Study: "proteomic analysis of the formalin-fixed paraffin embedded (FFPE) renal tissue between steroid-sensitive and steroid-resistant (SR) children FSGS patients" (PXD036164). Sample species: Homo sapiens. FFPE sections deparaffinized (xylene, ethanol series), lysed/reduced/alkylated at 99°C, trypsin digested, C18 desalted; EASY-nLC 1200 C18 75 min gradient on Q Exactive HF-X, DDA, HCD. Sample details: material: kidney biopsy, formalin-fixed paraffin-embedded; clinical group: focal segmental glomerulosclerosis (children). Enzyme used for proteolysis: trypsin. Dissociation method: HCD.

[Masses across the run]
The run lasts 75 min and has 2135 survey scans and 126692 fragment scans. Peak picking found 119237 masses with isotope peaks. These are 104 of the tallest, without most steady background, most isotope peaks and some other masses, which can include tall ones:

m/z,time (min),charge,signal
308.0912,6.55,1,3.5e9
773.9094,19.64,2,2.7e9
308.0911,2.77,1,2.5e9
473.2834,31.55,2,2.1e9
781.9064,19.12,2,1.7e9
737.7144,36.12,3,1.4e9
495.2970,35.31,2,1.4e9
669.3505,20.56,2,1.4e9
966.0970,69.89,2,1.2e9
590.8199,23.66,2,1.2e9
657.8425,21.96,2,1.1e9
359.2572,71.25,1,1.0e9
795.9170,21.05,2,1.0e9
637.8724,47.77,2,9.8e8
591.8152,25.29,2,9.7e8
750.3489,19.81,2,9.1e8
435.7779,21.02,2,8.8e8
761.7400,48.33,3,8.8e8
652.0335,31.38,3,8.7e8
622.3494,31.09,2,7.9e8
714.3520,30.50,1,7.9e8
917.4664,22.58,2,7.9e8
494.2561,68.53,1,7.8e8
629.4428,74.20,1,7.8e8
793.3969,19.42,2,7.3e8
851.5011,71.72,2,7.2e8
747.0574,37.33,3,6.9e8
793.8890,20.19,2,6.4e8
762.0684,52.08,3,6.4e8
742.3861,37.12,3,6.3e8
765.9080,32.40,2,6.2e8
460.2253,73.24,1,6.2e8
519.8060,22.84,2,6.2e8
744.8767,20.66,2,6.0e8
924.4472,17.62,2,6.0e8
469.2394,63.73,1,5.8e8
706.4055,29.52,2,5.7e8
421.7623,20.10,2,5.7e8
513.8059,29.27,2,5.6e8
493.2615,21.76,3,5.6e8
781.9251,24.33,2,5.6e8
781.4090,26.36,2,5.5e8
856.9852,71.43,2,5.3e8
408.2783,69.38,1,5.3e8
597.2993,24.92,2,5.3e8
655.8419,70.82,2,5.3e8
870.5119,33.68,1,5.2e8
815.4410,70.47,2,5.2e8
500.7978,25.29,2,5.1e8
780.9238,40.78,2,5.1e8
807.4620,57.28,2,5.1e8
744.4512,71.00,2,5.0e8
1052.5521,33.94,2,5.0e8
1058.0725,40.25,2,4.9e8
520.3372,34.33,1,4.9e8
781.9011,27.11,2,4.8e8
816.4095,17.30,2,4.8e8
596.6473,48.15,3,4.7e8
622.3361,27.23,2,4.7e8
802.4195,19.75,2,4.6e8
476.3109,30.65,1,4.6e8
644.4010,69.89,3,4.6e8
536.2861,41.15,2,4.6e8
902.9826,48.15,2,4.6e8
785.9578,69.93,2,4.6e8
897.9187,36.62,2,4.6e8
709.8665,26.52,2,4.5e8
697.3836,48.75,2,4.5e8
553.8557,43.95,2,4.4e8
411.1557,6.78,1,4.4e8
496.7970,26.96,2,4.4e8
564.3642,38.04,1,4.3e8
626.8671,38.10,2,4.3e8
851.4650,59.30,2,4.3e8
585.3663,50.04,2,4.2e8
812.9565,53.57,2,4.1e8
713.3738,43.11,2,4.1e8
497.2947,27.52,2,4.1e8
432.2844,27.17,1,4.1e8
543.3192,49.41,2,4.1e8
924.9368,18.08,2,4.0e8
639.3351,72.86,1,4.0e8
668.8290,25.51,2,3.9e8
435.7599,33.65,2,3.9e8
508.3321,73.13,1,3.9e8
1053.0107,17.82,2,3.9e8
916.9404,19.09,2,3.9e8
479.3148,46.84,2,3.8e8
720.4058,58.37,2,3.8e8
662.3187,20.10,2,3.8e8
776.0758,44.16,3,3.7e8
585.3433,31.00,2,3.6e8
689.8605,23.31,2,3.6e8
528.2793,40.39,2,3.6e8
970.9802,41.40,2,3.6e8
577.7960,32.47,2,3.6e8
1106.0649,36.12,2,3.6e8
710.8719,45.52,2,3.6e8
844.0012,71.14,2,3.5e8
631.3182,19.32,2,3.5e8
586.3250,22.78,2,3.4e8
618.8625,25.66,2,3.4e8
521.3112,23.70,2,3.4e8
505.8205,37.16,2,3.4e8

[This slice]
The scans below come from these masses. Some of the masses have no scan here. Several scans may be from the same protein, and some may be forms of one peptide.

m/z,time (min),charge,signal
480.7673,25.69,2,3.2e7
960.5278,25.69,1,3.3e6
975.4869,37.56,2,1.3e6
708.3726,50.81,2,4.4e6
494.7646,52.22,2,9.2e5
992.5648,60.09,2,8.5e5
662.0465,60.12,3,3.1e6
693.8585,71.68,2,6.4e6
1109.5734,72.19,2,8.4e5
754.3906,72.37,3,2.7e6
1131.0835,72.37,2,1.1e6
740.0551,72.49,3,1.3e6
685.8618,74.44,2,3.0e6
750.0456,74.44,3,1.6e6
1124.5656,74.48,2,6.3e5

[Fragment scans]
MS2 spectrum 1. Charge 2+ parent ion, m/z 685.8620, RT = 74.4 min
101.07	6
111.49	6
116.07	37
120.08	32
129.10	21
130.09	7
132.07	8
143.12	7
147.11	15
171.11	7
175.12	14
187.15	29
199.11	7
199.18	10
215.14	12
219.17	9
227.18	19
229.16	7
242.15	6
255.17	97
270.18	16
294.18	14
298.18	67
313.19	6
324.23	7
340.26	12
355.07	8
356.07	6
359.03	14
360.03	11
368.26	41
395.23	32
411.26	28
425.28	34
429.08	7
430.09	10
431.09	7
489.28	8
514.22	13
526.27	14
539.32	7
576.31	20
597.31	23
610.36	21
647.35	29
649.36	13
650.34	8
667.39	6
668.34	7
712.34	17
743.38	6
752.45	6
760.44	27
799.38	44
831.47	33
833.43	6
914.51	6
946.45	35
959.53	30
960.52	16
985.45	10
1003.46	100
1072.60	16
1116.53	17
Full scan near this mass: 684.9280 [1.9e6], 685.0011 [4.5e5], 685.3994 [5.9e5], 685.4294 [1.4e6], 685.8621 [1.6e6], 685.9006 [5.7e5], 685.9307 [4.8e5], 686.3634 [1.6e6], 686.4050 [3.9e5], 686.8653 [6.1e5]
Candidate: [Formyl]-LLLGFSDAMTFK
Estimated confidence: tentative, 45%
Other candidates: [Formyl]-ILLGFSDAMTFK, tentative, 45%
The I/L forms fit the peaks equally well.
Assigned peaks (first sequence):
147.11	y1 +K
294.18	y2 +F
395.23	y3 +T
526.27	y4 +M
597.31	y5 +A
712.34	y6 +D
799.38	y7 +S
946.45	y8 +F
1003.46	y9 +G
255.17	b2 +[Formyl]-LL
368.26	b3 +L
425.28	b4 +G
129.10	y1-H2O
130.09	y1-NH3
985.45	y9-H2O
340.26	a3
143.12	internal LG-CO
171.11	internal LG
120.08	immonium F

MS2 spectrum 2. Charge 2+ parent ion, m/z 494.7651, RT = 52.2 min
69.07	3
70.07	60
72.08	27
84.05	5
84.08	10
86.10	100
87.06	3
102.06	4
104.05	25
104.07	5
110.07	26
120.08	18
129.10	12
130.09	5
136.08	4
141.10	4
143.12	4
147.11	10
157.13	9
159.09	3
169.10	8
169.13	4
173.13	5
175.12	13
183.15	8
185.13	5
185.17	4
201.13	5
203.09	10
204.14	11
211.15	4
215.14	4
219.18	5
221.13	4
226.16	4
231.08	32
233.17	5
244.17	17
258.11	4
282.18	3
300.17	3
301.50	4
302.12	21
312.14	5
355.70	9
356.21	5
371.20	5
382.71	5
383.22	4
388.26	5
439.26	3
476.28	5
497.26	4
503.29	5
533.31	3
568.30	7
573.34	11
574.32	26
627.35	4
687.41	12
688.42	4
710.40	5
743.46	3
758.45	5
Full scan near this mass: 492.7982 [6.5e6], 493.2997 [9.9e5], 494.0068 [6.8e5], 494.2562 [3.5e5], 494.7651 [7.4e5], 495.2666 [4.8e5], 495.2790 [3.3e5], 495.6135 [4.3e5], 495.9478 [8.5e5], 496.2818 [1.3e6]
Candidate: [Formyl]-AMAIADALGK
Estimated confidence: fairly confident, 85%
Other candidates: another sequence or form, doubtful, 15%
Assigned peaks:
147.11	y1 +K
204.14	y2 +G
388.26	y4 +AL
503.29	y5 +D
574.32	y6 +A
687.41	y7 +I
758.45	y8 +A
231.08	b2 +[Formyl]-AM
302.12	b3 +A
129.10	y1-H2O
130.09	y1-NH3
203.09	a2
258.11	internal ADA
84.08	immonium K-NH3
86.10	immonium L/I
104.05	immonium M

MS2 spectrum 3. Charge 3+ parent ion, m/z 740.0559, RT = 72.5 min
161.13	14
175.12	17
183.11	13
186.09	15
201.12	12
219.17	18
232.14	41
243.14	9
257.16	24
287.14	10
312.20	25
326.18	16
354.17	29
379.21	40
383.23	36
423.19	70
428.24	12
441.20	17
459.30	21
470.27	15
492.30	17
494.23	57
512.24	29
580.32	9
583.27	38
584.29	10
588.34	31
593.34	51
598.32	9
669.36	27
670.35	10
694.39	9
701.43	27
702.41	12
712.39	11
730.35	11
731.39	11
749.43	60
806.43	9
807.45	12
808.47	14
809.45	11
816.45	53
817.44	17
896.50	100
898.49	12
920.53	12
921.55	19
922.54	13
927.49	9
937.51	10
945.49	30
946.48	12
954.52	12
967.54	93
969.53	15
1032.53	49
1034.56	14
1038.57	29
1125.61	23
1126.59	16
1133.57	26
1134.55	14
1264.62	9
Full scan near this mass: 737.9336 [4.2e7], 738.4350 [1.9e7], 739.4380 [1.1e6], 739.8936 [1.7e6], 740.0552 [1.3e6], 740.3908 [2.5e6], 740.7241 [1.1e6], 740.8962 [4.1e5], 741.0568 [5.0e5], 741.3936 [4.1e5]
Candidate: no confident match

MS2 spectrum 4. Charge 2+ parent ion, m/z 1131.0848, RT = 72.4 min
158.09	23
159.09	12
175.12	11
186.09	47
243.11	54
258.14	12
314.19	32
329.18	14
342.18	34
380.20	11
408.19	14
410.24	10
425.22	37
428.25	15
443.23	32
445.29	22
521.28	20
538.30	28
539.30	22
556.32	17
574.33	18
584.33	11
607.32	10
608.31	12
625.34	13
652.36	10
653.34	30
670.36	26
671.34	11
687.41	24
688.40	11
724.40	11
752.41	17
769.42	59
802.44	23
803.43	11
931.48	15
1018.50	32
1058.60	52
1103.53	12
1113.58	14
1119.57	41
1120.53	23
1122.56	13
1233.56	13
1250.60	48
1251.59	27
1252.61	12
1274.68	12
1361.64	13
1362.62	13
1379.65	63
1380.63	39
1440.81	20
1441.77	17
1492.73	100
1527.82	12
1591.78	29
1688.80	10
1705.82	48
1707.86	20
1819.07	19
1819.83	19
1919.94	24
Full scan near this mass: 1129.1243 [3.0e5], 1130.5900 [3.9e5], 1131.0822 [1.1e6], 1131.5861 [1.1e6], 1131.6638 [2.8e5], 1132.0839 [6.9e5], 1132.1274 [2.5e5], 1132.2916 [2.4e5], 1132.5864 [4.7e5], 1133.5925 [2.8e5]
Candidate: [Carbamidomethyl]-GAGVTLNVLEMTSEDLENALK
Estimated confidence: tentative, 50%
Other candidates: another sequence or form, tentative, 50%
Assigned peaks:
445.29	y4
574.33	y5 +E
687.41	y6 +L
802.44	y7 +D
931.48	y8 +E
1018.50	y9 +S
1119.57	y10 +T
1250.60	y11 +M
1379.65	y12 +E
1492.73	y13 +L
1591.78	y14 +V
1705.82	y15 +N
1919.94	y17 +TL
186.09	b2 +[Carbamidomethyl]-GA
243.11	b3 +G
342.18	b4 +V
443.23	b5 +T
556.32	b6 +L
670.36	b7 +N
769.42	b8 +V
428.25	y4-NH3
1233.56	y11-NH3
1361.64	y12-H2O
1362.62	y12-NH3
1688.80	y15-NH3
425.22	b5-H2O
538.30	b6-H2O
652.36	b7-H2O
653.34	b7-NH3
752.41	b8-NH3
158.09	a2
314.19	a4
1122.56	parent-NH3++
329.18	internal TLN

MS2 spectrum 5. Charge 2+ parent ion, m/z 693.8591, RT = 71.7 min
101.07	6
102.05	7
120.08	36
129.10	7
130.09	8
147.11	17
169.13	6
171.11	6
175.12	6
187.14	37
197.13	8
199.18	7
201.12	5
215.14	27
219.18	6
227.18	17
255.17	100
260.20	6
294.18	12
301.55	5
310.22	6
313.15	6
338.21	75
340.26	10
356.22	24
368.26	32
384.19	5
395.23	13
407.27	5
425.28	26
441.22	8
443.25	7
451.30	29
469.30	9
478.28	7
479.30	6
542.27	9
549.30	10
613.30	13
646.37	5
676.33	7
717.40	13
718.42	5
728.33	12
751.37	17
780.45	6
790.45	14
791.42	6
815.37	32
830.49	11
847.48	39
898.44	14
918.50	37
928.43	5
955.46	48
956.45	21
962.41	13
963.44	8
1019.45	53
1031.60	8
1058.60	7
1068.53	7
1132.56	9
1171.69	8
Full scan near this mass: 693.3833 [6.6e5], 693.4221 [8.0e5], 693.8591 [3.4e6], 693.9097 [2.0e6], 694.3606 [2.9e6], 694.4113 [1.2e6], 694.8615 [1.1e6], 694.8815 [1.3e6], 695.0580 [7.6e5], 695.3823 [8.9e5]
Candidate: [Formyl]-LLLGFSDAM[Oxidation]TFK
Estimated confidence: tentative, 45%
Other candidates: [Formyl]-ILLGFSDAM[Oxidation]TFK, tentative, 45%
The I/L forms fit the peaks equally well.
Assigned peaks (first sequence):
147.11	y1 +K
294.18	y2 +F
395.23	y3 +T
542.27	y4 +M[Oxidation]
613.30	y5 +A
728.33	y6 +D
815.37	y7 +S
962.41	y8 +F
1019.45	y9 +G
255.17	b2 +[Formyl]-LL
368.26	b3 +L
425.28	b4 +G
129.10	y1-H2O
130.09	y1-NH3
549.30	y5-CH4SO
751.37	y7-CH4SO
898.44	y8-CH4SO
955.46	y9-CH4SO
407.27	b4-H2O
227.18	a2
340.26	a3
120.08	immonium F

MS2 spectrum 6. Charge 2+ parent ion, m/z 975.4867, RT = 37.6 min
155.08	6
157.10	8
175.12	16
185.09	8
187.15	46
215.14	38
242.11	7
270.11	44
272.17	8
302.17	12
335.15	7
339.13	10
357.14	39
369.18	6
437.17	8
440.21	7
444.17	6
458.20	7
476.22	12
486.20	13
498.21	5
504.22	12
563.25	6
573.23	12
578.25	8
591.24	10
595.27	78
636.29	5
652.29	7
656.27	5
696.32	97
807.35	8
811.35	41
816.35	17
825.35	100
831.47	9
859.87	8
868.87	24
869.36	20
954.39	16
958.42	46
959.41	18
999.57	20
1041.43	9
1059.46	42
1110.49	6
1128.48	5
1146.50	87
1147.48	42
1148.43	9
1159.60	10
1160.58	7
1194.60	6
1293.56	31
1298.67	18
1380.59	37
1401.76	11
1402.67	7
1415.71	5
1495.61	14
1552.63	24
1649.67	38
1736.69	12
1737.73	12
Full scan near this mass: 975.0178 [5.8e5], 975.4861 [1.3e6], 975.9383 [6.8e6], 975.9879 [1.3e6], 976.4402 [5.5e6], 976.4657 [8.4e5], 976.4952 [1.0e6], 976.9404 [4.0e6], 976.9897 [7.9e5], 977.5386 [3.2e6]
Candidate: YLEEGAQC[Carbamidomethyl]PAPLSYVPR
Estimated confidence: tentative, 60%
Other candidates: another sequence or form, tentative, 40%
Assigned peaks:
175.12	y1 +R
272.17	y2 +P
831.47	y7
999.57	y9 +PA
1159.60	y10 +C[Carbamidomethyl]
1415.71	y13 +GAQ

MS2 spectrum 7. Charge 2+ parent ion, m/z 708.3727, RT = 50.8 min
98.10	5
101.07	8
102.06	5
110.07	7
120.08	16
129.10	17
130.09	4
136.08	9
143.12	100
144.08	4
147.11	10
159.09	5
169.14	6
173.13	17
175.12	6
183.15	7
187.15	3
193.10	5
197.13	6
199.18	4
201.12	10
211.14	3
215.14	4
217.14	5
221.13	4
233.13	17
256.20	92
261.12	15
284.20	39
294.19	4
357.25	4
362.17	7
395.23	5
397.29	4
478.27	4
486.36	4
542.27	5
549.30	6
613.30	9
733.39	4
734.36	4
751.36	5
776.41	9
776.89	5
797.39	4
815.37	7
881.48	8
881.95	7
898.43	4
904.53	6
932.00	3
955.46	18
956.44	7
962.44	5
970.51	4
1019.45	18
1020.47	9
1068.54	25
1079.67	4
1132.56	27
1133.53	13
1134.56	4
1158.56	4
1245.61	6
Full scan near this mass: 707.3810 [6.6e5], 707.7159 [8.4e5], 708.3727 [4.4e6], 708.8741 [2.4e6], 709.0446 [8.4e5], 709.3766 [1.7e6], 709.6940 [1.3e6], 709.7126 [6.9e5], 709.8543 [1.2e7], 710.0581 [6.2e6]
Candidate: [Carbamidomethyl]-LLLGFSDAM[Oxidation]TFK
Estimated confidence: tentative, 45%
Other candidates: [Carbamidomethyl]-ILLGFSDAM[Oxidation]TFK, tentative, 45%
The I/L forms fit the peaks equally well.
Assigned peaks (first sequence):
147.11	y1 +K
294.19	y2 +F
395.23	y3 +T
542.27	y4 +M[Oxidation]
613.30	y5 +A
815.37	y7 +SD
962.44	y8 +F
1019.45	y9 +G
1245.61	y11 +LL
284.20	b2 +[Carbamidomethyl]-LL
397.29	b3 +L
129.10	y1-H2O
130.09	y1-NH3
549.30	y5-CH4SO
751.36	y7-CH4SO
898.43	y8-CH4SO
955.46	y9-CH4SO
1068.54	y10-CH4SO
143.12	a1
256.20	a2
120.08	immonium F

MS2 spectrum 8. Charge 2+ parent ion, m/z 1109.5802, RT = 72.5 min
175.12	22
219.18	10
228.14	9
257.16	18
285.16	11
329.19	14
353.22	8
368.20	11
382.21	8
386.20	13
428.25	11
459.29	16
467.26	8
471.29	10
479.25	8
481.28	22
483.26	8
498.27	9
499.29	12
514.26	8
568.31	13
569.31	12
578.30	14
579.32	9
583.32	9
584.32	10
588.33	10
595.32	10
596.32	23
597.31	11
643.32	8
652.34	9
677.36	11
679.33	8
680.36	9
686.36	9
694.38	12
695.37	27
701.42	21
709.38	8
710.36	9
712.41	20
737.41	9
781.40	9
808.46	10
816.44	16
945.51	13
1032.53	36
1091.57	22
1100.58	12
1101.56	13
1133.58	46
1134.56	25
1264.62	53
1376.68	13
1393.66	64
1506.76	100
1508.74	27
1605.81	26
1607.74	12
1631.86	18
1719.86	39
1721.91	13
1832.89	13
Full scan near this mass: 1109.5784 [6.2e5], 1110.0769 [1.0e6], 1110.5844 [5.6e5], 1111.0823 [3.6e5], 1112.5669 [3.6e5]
Candidate: GAGVTLNVLEMTSEDLENALK[Methyl]
Estimated confidence: tentative, 45%
Other candidates: GAGVTLNVLEMTSEDLE[Methyl]NALK, doubtful, 35%; another sequence or form, doubtful, 20%
The site of the modification is ambiguous.
Assigned peaks (first sequence):
459.29	y4
588.33	y5 +E
701.42	y6 +L
816.44	y7 +D
945.51	y8 +E
1032.53	y9 +S
1133.58	y10 +T
1264.62	y11 +M
1393.66	y12 +E
1506.76	y13 +L
1605.81	y14 +V
1719.86	y15 +N
285.16	b4
386.20	b5 +T
499.29	b6 +L
712.41	b8 +NV
368.20	b5-H2O
481.28	b6-H2O
595.32	b7-H2O
596.32	b7-NH3
694.38	b8-H2O
695.37	b8-NH3
808.46	b9-NH3
257.16	a4
471.29	a6
1100.58	parent-H2O++
228.14	internal LN
428.25	internal VTLN

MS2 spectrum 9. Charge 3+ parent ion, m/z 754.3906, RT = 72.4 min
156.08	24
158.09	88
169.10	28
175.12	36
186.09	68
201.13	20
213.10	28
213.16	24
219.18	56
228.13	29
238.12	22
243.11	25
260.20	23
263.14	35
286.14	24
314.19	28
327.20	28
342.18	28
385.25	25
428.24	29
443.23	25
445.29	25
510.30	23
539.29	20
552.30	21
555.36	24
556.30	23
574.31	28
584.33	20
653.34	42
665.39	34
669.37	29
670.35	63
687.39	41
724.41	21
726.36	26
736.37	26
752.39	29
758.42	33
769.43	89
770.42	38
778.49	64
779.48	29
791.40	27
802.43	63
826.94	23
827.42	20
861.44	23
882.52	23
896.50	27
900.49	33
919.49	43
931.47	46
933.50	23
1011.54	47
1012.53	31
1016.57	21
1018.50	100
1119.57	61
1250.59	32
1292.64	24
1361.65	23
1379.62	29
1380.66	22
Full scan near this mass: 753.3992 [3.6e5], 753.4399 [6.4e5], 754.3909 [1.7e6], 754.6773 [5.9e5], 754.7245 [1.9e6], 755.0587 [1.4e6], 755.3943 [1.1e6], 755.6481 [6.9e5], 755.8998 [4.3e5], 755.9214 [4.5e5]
Candidate: [Carbamidomethyl]-GAGVTLNVLEMTSEDLENALK
Estimated confidence: tentative, 60%
Other candidates: another sequence or form, tentative, 40%
Assigned peaks:
260.20	y2 +LK
687.39	y6
802.43	y7 +D
931.47	y8 +E
1018.50	y9 +S
1119.57	y10 +T
1250.59	y11 +M
1379.62	y12 +E
186.09	b2 +[Carbamidomethyl]-GA
243.11	b3 +G
443.23	b5 +VT
556.30	b6 +L
670.35	b7 +N
769.43	b8 +V
882.52	b9 +L
1011.54	b10 +E
428.24	y4-NH3
752.39	b8-NH3
158.09	a2
201.13	internal VT
213.16	internal VL
228.13	internal LN
327.20	internal LNV

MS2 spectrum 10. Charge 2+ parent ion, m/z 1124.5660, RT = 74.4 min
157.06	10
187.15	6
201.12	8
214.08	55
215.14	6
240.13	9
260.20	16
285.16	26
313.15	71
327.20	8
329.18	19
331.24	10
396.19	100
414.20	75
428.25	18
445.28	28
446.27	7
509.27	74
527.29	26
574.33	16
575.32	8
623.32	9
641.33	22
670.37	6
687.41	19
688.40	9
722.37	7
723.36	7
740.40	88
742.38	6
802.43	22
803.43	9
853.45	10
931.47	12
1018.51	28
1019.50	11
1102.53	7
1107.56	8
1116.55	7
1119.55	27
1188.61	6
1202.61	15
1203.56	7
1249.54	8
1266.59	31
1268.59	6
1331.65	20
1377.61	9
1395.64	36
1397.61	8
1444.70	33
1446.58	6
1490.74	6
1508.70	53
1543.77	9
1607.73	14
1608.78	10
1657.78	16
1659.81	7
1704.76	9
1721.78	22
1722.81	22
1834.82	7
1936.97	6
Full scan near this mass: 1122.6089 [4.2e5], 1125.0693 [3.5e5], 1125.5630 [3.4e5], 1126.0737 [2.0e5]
Candidate: [Formyl]-GAGVTLNVLEM[Oxidation]TSEDLENALK
Estimated confidence: fairly confident, 90%
Assigned peaks:
260.20	y2 +LK
331.24	y3 +A
445.28	y4 +N
687.41	y6 +LE
802.43	y7 +D
1018.51	y9 +SE
1119.55	y10 +T
1266.59	y11 +M[Oxidation]
1395.64	y12 +E
157.06	b2 +[Formyl]-GA
214.08	b3 +G
313.15	b4 +V
414.20	b5 +T
527.29	b6 +L
641.33	b7 +N
740.40	b8 +V
428.25	y4-NH3
1102.53	y10-NH3
1331.65	y12-CH4SO
396.19	b5-H2O
509.27	b6-H2O
623.32	b7-H2O
723.36	b8-NH3
1657.78	b16-NH3
285.16	a4
187.15	internal TL-CO
201.12	internal VT
215.14	internal TL
327.20	internal LNV
329.18	internal TLN

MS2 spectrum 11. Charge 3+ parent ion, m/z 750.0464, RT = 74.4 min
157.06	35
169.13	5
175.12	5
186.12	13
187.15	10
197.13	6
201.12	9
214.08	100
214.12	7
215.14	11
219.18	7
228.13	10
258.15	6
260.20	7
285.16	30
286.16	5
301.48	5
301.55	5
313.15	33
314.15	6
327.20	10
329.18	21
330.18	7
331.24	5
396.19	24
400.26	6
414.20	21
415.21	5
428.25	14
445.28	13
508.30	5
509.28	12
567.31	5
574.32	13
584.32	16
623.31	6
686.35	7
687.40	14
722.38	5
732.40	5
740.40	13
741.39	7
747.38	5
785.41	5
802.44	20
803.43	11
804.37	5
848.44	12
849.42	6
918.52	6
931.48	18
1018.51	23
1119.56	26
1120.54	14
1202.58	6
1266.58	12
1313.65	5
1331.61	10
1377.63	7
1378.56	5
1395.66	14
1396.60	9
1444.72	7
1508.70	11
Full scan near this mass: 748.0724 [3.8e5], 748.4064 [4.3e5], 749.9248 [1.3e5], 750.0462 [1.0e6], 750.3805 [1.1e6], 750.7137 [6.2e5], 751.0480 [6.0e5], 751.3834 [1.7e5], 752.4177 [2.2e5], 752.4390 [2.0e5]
Same neutral mass as scan 10, in a different charge state and at about the same time. Shared peaks include scan 10's y3, y4, y6, y7, y9, y10, y11 and y12.
Candidate: [Formyl]-GAGVTLNVLEM[Oxidation]TSEDLENALK
Estimated confidence: fairly confident, 90%
Assigned peaks:
260.20	y2 +LK
331.24	y3 +A
445.28	y4 +N
574.32	y5 +E
687.40	y6 +L
802.44	y7 +D
931.48	y8 +E
1018.51	y9 +S
1119.56	y10 +T
1266.58	y11 +M[Oxidation]
1395.66	y12 +E
157.06	b2 +[Formyl]-GA
214.08	b3 +G
313.15	b4 +V
414.20	b5 +T
740.40	b8 +LNV
428.25	y4-NH3
785.41	y7-NH3
1377.63	y12-H2O
1444.72	y13-CH4SO
396.19	b5-H2O
509.28	b6-H2O
623.31	b7-H2O
722.38	b8-H2O
285.16	a4
186.12	internal NV-CO
187.15	internal TL-CO
197.13	internal TL-H2O
201.12	internal VT
214.12	internal NV
215.14	internal TL
228.13	internal LN
258.15	internal GVT
327.20	internal LNV
329.18	internal TLN

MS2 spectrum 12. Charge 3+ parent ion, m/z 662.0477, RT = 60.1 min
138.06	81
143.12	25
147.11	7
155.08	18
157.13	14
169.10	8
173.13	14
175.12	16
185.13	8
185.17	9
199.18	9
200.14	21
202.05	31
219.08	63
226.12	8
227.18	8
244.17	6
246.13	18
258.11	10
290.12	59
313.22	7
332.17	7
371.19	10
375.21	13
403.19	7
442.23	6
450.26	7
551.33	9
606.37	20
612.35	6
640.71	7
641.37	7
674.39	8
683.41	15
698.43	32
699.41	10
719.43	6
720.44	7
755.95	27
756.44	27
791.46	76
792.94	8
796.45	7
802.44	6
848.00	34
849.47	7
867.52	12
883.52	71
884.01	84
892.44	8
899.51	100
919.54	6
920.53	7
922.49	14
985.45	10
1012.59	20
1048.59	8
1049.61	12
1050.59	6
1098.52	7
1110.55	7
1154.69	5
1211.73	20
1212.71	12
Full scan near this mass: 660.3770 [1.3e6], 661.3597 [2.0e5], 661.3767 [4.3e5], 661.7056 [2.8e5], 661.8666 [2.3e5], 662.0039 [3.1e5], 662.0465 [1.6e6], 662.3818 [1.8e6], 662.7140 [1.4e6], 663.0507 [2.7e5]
Candidate: AM[Oxidation]AIADALGK[Methyl]IPQTVLWR
Estimated confidence: fairly confident, 90%
Assigned peaks:
175.12	y1 +R
674.39	y5
802.44	y6 +Q
899.51	y7 +P
450.26	y7++
1012.59	y8 +I
1154.69	y9 +K[Methyl]
1211.73	y10 +G
606.37	y10++
698.43	y12++ +AL
755.95	y13++ +D
791.46	y14++ +A
848.00	y15++ +I
883.52	y16++ +A
219.08	b2 +AM[Oxidation]
290.12	b3 +A
155.08	b2-CH4SO
226.12	b3-CH4SO
640.71	parent-CH4SO+++
157.13	internal AI-CO
185.13	internal AI
200.14	internal GK[Methyl]
258.11	internal ADA
313.22	internal LGK[Methyl]
332.17	internal M[Oxidation]AI
371.19	internal AIAD
884.01	y16++ isotope

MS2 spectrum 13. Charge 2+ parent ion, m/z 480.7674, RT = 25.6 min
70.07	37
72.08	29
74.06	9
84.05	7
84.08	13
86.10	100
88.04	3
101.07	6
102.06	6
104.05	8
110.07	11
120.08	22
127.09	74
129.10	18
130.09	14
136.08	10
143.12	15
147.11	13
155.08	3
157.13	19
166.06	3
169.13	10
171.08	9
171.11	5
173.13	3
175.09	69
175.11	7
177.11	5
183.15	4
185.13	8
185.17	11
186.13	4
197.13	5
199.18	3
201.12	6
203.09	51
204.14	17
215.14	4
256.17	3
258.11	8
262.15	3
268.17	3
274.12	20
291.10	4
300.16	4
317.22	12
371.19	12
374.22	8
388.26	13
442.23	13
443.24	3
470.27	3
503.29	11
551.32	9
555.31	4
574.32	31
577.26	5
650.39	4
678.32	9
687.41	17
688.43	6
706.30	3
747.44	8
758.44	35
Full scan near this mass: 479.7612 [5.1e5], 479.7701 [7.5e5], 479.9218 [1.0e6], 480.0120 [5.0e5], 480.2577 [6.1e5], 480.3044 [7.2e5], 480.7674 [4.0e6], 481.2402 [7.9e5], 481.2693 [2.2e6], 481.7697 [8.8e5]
Against scan 2, the neutral mass is about 28.00 Da lighter. Recurring here: scan 2's y1, y2, y4, y5, y6, y7 and y8. Moved by the same mass: that scan's b2 to 203.09, b3 to 274.12.
Candidate: AMAIADALGK
Estimated confidence: confident, 99%
Assigned peaks:
147.11	y1 +K
204.14	y2 +G
317.22	y3 +L
388.26	y4 +A
503.29	y5 +D
574.32	y6 +A
687.41	y7 +I
758.44	y8 +A
203.09	b2 +AM
274.12	b3 +A
129.10	y1-H2O
130.09	y1-NH3
175.09	a2
143.12	internal LG-CO
157.13	internal AI-CO
171.11	internal LG
185.13	internal AI
256.17	internal AIA
300.16	internal IAD
371.19	internal AIAD
84.08	immonium K-NH3
86.10	immonium L/I
88.04	immonium D
104.05	immonium M

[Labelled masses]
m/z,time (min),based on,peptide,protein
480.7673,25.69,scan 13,AMAIADALGK,UGT1A9 (or a close relative)
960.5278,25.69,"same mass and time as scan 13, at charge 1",AMAIADALGK,UGT1A9 (or a close relative)
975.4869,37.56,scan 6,YLEEGAQC[Carbamidomethyl]PAPLSYVPR (uncertain),"UGT1A9 (or a close relative), if the peptide is right"
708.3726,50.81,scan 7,[Carbamidomethyl]-LLLGFSDAM[Oxidation]TFK (I or L uncertain),UGT1A9 (or a close relative)
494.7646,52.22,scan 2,[Formyl]-AMAIADALGK,UGT1A9 (or a close relative)
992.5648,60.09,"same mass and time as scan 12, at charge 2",AM[Oxidation]AIADALGK[Methyl]IPQTVLWR,UGT1A9 (or a close relative)
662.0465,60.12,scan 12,AM[Oxidation]AIADALGK[Methyl]IPQTVLWR,UGT1A9 (or a close relative)
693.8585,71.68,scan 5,[Formyl]-LLLGFSDAM[Oxidation]TFK (I or L uncertain),UGT1A9 (or a close relative)
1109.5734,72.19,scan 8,GAGVTLNVLEMTSEDLENALK[Methyl] (only a guess),"UGT1A9 (or a close relative), if the peptide is right"
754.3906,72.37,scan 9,[Carbamidomethyl]-GAGVTLNVLEMTSEDLENALK (uncertain),"UGT1A9 (or a close relative), if the peptide is right"
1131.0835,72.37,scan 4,[Carbamidomethyl]-GAGVTLNVLEMTSEDLENALK (uncertain),"UGT1A9 (or a close relative), if the peptide is right"
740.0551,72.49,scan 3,unknown,-
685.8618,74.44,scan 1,[Formyl]-LLLGFSDAMTFK (I or L uncertain),UGT1A9 (or a close relative)
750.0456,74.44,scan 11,[Formyl]-GAGVTLNVLEM[Oxidation]TSEDLENALK,UGT1A9 (or a close relative)
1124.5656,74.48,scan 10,[Formyl]-GAGVTLNVLEM[Oxidation]TSEDLENALK,UGT1A9 (or a close relative)

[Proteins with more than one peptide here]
- Scans 1, 2, 5, 7, 10, 11, 12 and 13: 4 peptides of UDP-glucuronosyltransferase 1A9 (UGT1A9, O60656). These scans cover residues 193-204, 316-333 and 405-425 of its 530 residues. Each could also come from a close relative. Scans 4, 6, 8 and 9 may belong here too.